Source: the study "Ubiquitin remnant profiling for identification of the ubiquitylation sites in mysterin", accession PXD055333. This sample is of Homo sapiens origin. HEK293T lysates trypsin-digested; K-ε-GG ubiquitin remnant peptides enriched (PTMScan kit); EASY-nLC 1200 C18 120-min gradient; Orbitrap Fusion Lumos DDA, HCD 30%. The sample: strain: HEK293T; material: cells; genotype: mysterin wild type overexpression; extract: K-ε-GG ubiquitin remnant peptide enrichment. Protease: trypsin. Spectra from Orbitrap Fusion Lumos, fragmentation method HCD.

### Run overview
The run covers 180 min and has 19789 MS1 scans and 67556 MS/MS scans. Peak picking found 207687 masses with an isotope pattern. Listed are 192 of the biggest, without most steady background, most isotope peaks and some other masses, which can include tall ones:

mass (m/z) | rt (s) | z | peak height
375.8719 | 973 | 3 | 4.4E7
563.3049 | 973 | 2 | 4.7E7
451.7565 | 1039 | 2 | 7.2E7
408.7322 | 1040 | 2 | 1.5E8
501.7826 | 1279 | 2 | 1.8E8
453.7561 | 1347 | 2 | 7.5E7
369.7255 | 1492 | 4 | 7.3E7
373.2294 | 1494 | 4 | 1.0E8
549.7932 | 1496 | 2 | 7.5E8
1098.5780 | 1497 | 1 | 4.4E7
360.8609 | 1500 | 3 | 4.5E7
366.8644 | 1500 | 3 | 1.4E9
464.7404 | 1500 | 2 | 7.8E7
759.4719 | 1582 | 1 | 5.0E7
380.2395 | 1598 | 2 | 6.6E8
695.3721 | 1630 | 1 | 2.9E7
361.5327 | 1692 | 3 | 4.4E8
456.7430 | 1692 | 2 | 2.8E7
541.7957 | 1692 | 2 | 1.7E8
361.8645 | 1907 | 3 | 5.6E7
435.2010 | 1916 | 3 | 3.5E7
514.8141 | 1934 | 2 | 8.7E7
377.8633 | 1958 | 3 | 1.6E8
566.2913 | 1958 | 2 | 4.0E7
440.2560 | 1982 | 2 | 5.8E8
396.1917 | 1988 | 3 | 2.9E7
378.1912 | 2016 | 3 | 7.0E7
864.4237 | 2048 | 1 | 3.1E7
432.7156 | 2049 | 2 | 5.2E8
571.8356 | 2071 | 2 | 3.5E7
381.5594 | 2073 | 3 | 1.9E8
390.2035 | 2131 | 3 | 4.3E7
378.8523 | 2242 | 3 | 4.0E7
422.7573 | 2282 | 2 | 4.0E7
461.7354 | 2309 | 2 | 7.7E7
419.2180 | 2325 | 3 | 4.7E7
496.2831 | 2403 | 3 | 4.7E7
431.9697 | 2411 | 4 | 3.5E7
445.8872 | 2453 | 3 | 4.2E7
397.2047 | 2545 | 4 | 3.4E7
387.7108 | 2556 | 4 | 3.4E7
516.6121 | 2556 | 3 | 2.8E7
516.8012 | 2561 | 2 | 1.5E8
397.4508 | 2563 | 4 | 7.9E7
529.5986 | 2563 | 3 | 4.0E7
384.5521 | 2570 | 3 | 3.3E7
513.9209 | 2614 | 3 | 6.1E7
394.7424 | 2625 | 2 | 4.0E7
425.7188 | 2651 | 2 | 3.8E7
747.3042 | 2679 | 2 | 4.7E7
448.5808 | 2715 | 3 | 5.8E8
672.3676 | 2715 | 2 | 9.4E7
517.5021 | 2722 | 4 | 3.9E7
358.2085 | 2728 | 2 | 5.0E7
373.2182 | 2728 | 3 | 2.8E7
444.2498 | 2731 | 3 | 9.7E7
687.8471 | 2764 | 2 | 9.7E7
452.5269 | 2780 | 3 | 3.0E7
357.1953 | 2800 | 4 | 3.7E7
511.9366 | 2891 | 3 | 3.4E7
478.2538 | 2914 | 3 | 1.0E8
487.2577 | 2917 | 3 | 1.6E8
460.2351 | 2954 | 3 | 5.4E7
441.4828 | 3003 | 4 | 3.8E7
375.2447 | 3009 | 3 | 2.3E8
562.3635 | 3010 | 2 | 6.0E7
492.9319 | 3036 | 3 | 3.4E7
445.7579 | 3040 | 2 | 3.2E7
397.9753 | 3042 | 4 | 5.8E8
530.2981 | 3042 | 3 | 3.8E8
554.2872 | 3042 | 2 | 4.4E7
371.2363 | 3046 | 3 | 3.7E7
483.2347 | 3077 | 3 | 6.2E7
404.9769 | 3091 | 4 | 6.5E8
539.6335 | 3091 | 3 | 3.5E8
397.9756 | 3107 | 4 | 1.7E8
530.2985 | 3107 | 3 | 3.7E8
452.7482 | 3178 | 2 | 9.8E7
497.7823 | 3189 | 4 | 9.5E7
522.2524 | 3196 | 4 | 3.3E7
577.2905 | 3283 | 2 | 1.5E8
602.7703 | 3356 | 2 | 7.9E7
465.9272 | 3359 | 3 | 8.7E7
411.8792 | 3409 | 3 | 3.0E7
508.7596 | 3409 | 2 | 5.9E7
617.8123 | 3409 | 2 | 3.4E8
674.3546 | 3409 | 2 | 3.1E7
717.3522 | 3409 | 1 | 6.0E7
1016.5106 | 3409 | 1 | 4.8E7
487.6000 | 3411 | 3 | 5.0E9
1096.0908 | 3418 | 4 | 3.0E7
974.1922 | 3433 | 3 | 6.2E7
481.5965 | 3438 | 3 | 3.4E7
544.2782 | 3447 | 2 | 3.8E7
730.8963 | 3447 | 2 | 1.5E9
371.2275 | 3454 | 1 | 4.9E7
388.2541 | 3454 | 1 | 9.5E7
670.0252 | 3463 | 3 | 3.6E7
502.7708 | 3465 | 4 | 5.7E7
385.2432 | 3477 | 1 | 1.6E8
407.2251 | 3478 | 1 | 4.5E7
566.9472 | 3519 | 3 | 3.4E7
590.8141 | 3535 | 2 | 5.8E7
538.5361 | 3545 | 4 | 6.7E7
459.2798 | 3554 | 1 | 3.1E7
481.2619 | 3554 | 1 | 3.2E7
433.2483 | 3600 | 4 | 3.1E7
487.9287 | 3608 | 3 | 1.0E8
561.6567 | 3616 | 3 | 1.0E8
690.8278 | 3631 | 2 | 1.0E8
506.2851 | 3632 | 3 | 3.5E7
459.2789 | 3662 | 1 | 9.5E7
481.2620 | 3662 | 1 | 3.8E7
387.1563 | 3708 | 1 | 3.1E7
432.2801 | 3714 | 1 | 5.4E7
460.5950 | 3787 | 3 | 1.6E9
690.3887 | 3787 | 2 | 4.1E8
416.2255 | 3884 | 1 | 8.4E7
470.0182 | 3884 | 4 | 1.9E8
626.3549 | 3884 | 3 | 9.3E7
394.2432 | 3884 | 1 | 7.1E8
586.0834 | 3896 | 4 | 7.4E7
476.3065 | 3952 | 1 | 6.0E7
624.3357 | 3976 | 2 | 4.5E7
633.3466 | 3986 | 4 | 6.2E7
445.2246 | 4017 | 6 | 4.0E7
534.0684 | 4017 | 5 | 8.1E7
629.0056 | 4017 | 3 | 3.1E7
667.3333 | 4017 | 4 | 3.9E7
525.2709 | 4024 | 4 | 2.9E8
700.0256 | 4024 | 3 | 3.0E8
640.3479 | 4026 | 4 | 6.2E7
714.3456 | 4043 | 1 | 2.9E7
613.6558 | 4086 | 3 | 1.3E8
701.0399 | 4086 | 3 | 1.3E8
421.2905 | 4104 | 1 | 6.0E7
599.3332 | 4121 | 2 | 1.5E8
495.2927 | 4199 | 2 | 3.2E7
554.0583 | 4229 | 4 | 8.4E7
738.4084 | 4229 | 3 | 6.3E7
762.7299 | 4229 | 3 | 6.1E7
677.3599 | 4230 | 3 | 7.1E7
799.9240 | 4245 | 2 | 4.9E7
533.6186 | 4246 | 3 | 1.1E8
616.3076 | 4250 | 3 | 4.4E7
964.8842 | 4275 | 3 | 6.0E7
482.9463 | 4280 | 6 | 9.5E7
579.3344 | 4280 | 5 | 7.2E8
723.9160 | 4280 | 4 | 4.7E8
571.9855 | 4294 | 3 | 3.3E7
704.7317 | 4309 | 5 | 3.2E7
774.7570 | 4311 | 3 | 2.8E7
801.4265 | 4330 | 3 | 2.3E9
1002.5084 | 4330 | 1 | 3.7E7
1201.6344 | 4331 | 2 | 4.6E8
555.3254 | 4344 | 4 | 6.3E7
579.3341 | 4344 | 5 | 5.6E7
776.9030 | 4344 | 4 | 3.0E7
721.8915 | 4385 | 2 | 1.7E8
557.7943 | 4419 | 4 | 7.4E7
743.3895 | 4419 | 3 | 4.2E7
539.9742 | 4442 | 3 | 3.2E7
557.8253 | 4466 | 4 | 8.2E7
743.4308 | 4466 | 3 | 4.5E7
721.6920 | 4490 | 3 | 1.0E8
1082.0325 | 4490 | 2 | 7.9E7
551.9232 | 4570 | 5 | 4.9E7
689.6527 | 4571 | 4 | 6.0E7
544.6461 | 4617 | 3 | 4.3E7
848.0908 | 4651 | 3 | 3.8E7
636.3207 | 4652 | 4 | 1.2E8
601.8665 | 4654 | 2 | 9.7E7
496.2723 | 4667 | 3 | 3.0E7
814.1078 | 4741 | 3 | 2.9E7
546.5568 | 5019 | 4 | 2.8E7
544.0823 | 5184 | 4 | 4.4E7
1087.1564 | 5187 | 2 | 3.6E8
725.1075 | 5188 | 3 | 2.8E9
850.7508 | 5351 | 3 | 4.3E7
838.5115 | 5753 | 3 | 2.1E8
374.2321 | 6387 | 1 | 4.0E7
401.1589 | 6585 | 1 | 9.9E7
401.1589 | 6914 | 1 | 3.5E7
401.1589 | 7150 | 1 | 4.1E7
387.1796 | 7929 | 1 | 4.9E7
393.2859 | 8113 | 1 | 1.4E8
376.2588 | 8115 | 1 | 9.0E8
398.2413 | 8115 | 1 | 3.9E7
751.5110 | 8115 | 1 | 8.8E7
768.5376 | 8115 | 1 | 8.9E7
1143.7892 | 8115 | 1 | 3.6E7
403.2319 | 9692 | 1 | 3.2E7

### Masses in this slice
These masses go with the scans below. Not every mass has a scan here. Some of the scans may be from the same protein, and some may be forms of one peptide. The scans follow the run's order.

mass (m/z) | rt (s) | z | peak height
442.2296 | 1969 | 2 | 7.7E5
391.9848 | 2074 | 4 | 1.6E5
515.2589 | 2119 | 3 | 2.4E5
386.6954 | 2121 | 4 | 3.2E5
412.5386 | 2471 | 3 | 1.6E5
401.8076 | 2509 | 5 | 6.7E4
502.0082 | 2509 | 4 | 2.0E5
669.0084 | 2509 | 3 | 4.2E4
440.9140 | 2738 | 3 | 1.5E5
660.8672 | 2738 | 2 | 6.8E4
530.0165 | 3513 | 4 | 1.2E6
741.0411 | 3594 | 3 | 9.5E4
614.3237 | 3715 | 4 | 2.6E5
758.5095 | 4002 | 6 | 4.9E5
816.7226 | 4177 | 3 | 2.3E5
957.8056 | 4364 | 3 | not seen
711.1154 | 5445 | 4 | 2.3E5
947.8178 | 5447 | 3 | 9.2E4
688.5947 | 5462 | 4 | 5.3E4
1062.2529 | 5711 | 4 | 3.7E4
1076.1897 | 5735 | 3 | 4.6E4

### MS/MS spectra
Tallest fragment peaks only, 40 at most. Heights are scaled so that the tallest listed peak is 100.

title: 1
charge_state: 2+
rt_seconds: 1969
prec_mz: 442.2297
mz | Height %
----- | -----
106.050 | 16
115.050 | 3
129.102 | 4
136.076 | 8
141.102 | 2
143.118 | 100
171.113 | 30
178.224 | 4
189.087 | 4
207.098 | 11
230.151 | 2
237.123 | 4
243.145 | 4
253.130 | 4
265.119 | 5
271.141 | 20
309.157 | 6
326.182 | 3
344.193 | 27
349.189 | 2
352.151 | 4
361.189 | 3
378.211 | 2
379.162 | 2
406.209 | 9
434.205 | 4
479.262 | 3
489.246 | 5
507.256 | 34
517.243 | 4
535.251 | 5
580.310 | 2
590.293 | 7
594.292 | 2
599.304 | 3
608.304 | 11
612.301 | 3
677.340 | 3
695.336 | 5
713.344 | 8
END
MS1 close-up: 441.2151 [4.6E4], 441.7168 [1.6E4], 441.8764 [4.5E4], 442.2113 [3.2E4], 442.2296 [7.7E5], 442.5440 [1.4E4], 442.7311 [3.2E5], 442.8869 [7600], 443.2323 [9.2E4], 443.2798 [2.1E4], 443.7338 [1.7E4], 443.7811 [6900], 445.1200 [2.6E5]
Interpreted peaks: no ion series assigned
Best candidate: unassigned

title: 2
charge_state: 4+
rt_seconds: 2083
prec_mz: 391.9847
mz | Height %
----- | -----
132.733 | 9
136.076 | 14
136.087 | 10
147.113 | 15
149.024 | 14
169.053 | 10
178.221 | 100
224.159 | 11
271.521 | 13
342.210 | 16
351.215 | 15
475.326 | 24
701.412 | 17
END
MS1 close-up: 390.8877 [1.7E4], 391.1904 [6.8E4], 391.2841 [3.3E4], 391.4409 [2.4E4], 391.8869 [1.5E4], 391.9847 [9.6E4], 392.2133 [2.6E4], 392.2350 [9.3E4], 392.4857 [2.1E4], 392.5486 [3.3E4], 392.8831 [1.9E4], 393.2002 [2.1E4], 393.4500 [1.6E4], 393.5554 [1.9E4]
Interpreted peaks: y1+ +K (147.11) | y4+ +SLK (475.33) | y6+ +PE (701.41) | y6++ (351.22) | y6-H2O++ (342.21)
Best candidate: KHGSK(+114.04)LVPESLKK (prob. 50%) / K(+114.04)HGSKLVPESLKK (prob. 40%)
Too few site-determining ions to place the modification firmly.
From: Spartin (SPART, Q8N0X7)

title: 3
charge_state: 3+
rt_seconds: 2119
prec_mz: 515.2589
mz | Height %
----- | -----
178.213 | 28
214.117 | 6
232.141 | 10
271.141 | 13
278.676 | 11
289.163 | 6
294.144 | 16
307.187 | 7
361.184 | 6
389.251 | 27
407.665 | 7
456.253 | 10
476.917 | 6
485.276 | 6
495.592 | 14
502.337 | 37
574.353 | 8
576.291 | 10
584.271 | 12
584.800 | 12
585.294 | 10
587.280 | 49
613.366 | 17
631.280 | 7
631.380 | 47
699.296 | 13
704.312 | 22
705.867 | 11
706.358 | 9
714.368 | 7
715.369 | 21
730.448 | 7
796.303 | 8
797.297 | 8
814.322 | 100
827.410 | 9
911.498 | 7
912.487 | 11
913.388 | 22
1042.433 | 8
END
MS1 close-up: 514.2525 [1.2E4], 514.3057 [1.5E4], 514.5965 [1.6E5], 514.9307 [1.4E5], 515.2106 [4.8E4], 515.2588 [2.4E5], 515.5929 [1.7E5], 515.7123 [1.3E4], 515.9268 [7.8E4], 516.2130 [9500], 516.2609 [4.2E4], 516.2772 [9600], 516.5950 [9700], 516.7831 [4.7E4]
Interpreted peaks: y2+ +K(+114.04)K (389.25) | y3+ +I (502.34) | y4+ +E (631.38) | y5+ +V (730.45) | b5+ (584.27) | b6+ +D (699.30) | b7+ +D (814.32) | b7++ (407.67) | b8+ +V (913.39) | b9+ +E (1042.43) | y4-H2O+ (613.37) | y4-H2O++ (307.19) | b7-NH3+ (797.30) | internal-EIK(+114.04) (485.28)
Best candidate: KPENDDDVEIK(+114.04)K (prob. 95%)
From: Zinc transporter ZIP6 (SLC39A6, Q13433)

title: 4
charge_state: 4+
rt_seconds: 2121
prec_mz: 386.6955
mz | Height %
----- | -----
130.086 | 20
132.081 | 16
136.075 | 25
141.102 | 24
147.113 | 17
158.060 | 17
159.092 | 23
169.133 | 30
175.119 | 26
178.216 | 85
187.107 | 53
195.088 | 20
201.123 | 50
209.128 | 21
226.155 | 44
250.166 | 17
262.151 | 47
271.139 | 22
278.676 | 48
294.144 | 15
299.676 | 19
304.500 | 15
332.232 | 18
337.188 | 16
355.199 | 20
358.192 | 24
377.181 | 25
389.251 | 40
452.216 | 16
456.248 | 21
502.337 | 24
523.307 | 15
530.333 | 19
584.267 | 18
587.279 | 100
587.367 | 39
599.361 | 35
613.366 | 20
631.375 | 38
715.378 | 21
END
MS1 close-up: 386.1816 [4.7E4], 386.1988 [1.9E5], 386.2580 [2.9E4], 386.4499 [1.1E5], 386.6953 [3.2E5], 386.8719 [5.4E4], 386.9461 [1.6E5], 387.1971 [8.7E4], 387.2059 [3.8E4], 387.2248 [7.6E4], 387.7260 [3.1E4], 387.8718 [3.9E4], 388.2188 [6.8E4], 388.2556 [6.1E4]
Same neutral mass as scan 3, in a different charge state and at about the same time. Recurring here: that scan's b5+, y2+, y3+ and y4+.
Interpreted peaks: y1+ +K (147.11) | y2+ +K(+114.04) (389.25) | y3+ +I (502.34) | y4+ +E (631.38) | b2+ +KP (226.16) | b3+ +E (355.20) | b5+ +ND (584.27) | y1-NH3+ (130.09) | y4-H2O+ (613.37) | b2-NH3+ (209.13) | b3-H2O+ (337.19) | b4-NH3+ (452.22)
Best candidate: KPENDDDVEIK(+114.04)K (prob. 99%)
From: Zinc transporter ZIP6 (SLC39A6, Q13433)

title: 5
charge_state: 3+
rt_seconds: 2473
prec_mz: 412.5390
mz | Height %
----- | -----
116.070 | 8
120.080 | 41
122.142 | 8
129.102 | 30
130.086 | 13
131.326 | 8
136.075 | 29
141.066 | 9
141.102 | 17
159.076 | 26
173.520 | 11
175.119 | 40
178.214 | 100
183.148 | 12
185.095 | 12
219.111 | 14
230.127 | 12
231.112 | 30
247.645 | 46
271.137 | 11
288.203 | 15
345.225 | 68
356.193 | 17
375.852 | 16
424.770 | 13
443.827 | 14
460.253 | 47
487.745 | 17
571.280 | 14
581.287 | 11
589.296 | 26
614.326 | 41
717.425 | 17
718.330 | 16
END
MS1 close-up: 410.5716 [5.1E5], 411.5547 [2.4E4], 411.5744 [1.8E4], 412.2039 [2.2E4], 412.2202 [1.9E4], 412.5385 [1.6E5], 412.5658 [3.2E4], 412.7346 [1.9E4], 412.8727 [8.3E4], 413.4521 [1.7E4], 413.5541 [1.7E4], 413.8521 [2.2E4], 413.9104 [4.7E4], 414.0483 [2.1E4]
Interpreted peaks: y1+ +R (175.12) | y2+ +L (288.20) | y3+ +G (345.23) | y4+ +D (460.25) | y5+ +E (589.30) | y6+ +E (718.33) | y5-H2O+ (571.28) | imm(F) (120.08)
Best candidate: QFK(+114.04)EEDGLR (prob. 99%)
From: Vesicle-associated membrane protein-associated protein B/C (VAPB, O95292)

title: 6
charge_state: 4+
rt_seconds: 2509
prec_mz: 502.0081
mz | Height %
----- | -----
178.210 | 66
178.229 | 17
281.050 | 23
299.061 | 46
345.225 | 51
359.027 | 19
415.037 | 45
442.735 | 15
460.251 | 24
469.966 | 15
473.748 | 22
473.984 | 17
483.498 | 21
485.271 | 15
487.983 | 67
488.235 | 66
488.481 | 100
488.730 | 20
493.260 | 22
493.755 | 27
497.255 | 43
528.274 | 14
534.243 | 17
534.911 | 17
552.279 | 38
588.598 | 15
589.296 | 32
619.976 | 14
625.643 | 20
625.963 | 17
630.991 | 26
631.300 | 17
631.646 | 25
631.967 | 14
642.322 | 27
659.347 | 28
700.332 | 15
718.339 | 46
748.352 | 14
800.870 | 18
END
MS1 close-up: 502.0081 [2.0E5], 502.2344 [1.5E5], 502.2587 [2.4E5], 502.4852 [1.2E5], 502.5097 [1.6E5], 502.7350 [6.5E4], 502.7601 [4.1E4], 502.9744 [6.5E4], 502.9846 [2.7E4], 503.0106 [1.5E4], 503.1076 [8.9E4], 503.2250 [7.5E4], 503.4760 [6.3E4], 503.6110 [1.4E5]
Compared with scan 5, this peptide measures about 769.41 Da heavier. Shared peaks include that scan's y3+, y4+, y5+ and y6+.
Interpreted peaks: y3+ +GLR (345.23) | y4+ +D (460.25) | y5+ +E (589.30) | y6+ +E (718.34) | y8++ +FK (497.26) | b4+ (528.27) | b5+ +N (642.32) | b6++ +K(+114.04) (442.74) | y6-H2O+ (700.33) | y9-H2O++ (552.28)
Best candidate: LREENK(+114.04)QFKEEDGLR (prob. 95%)
From: Vesicle-associated membrane protein-associated protein B/C (VAPB, O95292)

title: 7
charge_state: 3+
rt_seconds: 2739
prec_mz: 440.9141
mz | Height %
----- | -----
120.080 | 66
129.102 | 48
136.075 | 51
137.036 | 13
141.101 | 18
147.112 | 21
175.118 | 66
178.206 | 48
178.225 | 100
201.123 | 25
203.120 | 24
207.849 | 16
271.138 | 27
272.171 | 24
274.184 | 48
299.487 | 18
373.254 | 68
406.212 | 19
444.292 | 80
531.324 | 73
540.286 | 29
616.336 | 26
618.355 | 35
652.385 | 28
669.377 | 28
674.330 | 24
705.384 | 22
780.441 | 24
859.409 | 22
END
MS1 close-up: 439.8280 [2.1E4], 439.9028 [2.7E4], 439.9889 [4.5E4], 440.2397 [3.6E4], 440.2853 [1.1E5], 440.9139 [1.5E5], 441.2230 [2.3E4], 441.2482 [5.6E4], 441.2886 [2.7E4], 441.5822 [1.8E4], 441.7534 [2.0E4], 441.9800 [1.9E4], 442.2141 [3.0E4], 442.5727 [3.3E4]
Interpreted peaks: y1+ +R (175.12) | y2+ +V (274.18) | y3+ +V (373.25) | y4+ +A (444.29) | y5+ +S (531.32) | y6+ +S (618.36) | y7+ +S (705.38) | b2+ +YK(+114.04) (406.21) | b4+ +PL (616.34) | internal-LS (201.12) | imm(Y) (136.08)
Best candidate: YK(+114.04)PLSSSAVVR (prob. 99%)
From: Protein LRATD2 (LRATD2, Q96KN1)

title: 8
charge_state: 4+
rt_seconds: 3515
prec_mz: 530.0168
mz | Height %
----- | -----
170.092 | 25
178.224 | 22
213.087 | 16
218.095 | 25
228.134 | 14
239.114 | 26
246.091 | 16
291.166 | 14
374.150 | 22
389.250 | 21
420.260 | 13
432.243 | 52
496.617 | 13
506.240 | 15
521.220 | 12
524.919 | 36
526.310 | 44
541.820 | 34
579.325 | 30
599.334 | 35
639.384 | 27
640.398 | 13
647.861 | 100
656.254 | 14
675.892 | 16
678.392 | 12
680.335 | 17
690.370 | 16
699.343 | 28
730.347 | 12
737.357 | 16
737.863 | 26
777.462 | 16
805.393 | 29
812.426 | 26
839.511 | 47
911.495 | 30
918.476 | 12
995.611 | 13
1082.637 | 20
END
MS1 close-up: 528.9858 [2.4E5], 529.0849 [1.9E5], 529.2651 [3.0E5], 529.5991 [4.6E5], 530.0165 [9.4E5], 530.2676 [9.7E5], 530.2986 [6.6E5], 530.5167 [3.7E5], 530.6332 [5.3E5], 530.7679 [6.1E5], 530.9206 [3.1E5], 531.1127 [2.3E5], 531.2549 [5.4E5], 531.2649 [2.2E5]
Interpreted peaks: y2+ +K(+114.04)K (389.25) | y3+ +H (526.31) | y6+ +SLL (839.51) | y6++ (420.26) | y8+ +GV (995.61) | y9+ +S (1082.64) | y9++ (541.82) | y10++ +D (599.33) | y11++ +P (647.86) | y11+++ (432.24) | b2+ +NM (246.09) | b3+ +Q (374.15) | b4+ +F (521.22) | a2+ (218.10) | internal-PD (213.09)
Best candidate: NMQFSNTPDSGVSLLHK(+114.04)K (prob. 98%)
From: Intersectin-2 (ITSN2, Q9NZM3)

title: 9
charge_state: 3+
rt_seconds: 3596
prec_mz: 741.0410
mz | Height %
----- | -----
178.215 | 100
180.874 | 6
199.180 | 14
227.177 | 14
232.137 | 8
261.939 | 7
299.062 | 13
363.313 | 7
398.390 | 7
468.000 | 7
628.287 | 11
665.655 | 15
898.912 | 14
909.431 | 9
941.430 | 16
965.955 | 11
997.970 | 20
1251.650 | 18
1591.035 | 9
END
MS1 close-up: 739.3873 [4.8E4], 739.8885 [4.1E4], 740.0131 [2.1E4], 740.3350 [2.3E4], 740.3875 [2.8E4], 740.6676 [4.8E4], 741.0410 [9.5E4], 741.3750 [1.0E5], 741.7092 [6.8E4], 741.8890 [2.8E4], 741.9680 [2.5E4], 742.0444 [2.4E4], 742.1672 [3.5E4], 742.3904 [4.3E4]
Interpreted peaks: y17++ (997.97) | y17+++ (665.66) | b2+ +IL (227.18) | b15++ (909.43) | a2+ (199.18)
Best candidate: ILFFK(+114.04)NGM(+15.99)GQDGHEITVGK (prob. 50%) / ILFFKNGM(+15.99)GQDGHEITVGK(+114.04) (prob. 10%)
Too few site-determining ions to place the modification firmly.
From: Doublecortin domain-containing protein 1 (DCDC1, M0R2J8), if the peptide is right

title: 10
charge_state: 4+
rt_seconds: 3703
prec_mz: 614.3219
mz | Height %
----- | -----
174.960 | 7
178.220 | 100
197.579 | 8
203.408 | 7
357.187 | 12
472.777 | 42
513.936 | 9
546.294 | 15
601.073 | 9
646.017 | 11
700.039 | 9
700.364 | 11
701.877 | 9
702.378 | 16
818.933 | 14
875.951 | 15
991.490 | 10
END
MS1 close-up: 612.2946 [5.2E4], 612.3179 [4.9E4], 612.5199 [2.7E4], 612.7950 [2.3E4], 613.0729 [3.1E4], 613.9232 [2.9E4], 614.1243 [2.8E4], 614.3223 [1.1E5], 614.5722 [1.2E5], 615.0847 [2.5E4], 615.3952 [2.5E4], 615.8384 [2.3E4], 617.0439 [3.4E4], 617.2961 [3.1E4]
Interpreted peaks: y7++ (472.78) | y11++ (701.88) | y12+++ +H (513.94) | y13++ +P (818.93) | y13+++ (546.29) | y14++ +N (875.95) | y17+++ +YAI (700.04) | b3+ +GGK(+114.04) (357.19)
Best candidate: GGK(+114.04)YAINPHLTEDQRFPQLR (prob. 90%)
From: RNA-binding protein NOB1 (NOB1, Q9ULX3)

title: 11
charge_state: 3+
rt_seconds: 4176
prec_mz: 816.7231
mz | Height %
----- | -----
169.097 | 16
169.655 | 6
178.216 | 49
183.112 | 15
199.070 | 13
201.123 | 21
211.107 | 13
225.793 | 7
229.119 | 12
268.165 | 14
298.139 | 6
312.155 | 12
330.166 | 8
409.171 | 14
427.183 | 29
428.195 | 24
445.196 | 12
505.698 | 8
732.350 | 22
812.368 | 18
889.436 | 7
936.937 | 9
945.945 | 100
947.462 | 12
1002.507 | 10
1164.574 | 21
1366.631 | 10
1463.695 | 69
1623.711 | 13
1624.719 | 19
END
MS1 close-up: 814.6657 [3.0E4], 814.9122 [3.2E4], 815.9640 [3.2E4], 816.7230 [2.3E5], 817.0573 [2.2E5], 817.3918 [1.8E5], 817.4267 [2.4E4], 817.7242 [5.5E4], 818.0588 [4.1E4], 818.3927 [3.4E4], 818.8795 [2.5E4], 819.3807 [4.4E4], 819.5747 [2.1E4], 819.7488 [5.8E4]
Interpreted peaks: y9+ (1164.57) | y11+ +SD (1366.63) | y12+ +P (1463.70) | y12++ (732.35) | y13+ +C(+57.02) (1623.71) | y13++ (812.37) | y16++ +PAV (945.95) | y17++ +L (1002.51) | b2+ +EV (229.12) | b4+ +ES (445.20) | y16-H2O++ (936.94) | b2-H2O+ (211.11) | b4-H2O+ (427.18) | a2+ (201.12) | a3+ (330.17) | internal-PA (169.10) | internal-PAV (268.17) | internal-PAVC(+57.02) (428.20) | y13+ 13C (1624.72)
Best candidate: EVESLPAVC(+57.02)PSDGC(+57.02)TWK(+114.04)GTLK (prob. 70%) / EVESLPAVC(+57.02)PSDGC(+57.02)TWKGTLK(+114.04) (prob. 15%)
Too few site-determining ions to place the modification firmly.
From: TNF receptor-associated factor 2 (TRAF2, Q12933)

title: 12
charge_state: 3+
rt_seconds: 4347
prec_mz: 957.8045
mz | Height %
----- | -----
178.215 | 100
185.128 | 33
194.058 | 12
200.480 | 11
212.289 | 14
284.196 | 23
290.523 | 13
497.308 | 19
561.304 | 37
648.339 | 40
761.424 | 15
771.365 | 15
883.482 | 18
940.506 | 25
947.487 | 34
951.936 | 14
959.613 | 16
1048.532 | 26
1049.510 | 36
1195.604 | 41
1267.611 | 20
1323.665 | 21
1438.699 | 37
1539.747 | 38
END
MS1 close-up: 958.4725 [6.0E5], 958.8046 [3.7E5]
Interpreted peaks: no ion series assigned
Best candidate: unknown

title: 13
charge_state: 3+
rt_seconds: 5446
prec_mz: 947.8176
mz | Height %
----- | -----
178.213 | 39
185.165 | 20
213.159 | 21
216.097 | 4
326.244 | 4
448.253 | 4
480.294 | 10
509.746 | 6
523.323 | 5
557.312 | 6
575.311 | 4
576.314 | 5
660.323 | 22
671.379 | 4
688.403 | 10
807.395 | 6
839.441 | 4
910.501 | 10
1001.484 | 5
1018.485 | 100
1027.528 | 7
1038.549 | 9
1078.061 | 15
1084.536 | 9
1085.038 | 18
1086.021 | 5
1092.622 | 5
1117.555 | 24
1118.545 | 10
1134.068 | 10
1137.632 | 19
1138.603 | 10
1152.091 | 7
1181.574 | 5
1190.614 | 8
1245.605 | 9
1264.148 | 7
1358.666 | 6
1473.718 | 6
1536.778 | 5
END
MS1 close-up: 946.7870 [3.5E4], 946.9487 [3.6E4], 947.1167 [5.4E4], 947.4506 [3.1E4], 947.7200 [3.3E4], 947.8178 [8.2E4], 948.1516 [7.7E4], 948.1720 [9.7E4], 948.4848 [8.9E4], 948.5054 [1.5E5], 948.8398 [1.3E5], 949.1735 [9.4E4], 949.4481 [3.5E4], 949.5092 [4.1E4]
Interpreted peaks: y4+ (480.29) | y9+ (1092.62) | y13+ (1536.78) | y19++ (1084.54) | y20++ +V (1134.07) | y21++ +L (1190.61) | y22++ +F (1264.15) | b5+ (575.31) | b21++ (1181.57) | b5-H2O+ (557.31) | b13-H2O+ (1358.67) | b14-NH3+ (1473.72) | y19++ 13C (1085.04)
Best candidate: VSQFLVDGVC(+57.02)TVANC(+57.02)VGK(+114.04)ELAPHVK (prob. 90%)
From: Spartin (SPART, Q8N0X7)

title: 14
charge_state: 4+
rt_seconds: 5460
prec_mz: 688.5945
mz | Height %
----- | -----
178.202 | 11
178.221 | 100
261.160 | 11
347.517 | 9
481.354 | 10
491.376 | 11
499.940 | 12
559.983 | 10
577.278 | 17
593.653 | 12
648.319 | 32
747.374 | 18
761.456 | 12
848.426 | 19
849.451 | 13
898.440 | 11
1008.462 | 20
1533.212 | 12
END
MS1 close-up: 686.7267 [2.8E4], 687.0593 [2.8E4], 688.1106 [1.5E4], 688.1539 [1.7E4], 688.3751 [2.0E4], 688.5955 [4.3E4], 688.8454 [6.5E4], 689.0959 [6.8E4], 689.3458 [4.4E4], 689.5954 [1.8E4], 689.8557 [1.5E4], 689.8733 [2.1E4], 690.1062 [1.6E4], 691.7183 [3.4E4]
Interpreted peaks: y5+ (577.28) | y6+ +A (648.32) | y7+ +V (747.37) | y8+ +T (848.43) | y9+ +C(+57.02) (1008.46)
Best candidate: QATGGAAK(+114.04)VSQFLVDGVC(+57.02)TVANC(+57.02)VGK (prob. 60%)
From: Spartin (SPART, Q8N0X7), if the peptide is right

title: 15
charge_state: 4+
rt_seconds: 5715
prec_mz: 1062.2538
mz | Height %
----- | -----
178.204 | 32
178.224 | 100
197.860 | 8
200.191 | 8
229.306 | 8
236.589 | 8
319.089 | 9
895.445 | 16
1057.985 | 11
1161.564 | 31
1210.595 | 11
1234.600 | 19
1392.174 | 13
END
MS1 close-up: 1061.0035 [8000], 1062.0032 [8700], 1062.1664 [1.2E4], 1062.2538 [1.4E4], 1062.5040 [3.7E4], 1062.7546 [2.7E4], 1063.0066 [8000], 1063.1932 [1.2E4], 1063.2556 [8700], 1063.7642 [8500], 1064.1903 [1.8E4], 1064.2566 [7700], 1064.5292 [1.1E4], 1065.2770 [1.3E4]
Interpreted peaks: no ion series assigned
Best candidate: no confident match

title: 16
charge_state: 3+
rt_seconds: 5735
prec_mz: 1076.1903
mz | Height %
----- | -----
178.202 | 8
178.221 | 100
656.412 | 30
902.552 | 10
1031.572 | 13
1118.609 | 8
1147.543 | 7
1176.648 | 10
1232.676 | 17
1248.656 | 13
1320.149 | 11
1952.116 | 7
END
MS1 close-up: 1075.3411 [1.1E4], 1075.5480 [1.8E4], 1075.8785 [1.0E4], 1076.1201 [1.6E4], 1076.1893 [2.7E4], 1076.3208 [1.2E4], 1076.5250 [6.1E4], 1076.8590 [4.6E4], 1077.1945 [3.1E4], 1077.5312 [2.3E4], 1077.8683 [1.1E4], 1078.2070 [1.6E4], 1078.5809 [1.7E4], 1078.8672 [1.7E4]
Interpreted peaks: y6+ (656.41) | y8+ +FV (902.55) | y9+ +E (1031.57) | y10+ +S (1118.61) | y12+ +GG (1232.68)
Best candidate: DSIGDEDPFTAK(+114.04)LSFEQGGSEFVPVVVSR (prob. 60%)
From: Intraflagellar transport protein 122 homolog (IFT122, Q9HBG6), if the peptide is right

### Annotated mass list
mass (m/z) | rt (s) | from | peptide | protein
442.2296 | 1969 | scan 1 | unknown | -
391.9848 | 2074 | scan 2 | KHGSK(+114.04)LVPESLKK (site uncertain) | SPART
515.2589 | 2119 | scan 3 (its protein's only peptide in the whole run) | KPENDDDVEIK(+114.04)K | SLC39A6 (rests on one peptide)
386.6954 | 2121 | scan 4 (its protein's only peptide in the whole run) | KPENDDDVEIK(+114.04)K | SLC39A6 (rests on one peptide)
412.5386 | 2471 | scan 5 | QFK(+114.04)EEDGLR | VAPB
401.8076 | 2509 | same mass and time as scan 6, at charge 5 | LREENK(+114.04)QFKEEDGLR | VAPB
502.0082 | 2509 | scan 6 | LREENK(+114.04)QFKEEDGLR | VAPB
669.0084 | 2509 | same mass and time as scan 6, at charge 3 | LREENK(+114.04)QFKEEDGLR | VAPB
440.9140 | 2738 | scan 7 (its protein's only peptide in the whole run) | YK(+114.04)PLSSSAVVR | LRATD2 (rests on one peptide)
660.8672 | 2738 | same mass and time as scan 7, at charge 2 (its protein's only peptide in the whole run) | YK(+114.04)PLSSSAVVR | LRATD2 (rests on one peptide)
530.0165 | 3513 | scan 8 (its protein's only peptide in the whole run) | NMQFSNTPDSGVSLLHK(+114.04)K | ITSN2 (rests on one peptide)
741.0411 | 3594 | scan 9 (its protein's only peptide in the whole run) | ILFFK(+114.04)NGM(+15.99)GQDGHEITVGK (only a guess) | DCDC1, if the peptide is right (rests on one peptide)
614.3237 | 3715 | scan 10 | GGK(+114.04)YAINPHLTEDQRFPQLR | NOB1
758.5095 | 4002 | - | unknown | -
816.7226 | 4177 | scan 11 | EVESLPAVC(+57.02)PSDGC(+57.02)TWK(+114.04)GTLK (site uncertain) | TRAF2
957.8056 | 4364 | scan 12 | unknown | -
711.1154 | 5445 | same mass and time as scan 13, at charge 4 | VSQFLVDGVC(+57.02)TVANC(+57.02)VGK(+114.04)ELAPHVK | SPART
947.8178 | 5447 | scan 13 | VSQFLVDGVC(+57.02)TVANC(+57.02)VGK(+114.04)ELAPHVK | SPART
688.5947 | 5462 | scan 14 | QATGGAAK(+114.04)VSQFLVDGVC(+57.02)TVANC(+57.02)VGK (uncertain) | SPART, if the peptide is right
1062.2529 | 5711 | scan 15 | unknown | -
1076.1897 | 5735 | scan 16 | DSIGDEDPFTAK(+114.04)LSFEQGGSEFVPVVVSR (uncertain) | IFT122, if the peptide is right

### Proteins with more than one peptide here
- Scans 2 and 13: 2 peptides of Spartin (SPART, Q8N0X7). These scans cover residues 490-527 of its 666 residues. Scan 14 may belong here too.
- Scans 5 and 6: 2 peptides of Vesicle-associated membrane protein-associated protein B/C (VAPB, O95292). These scans cover residues 183-197 of its 243 residues.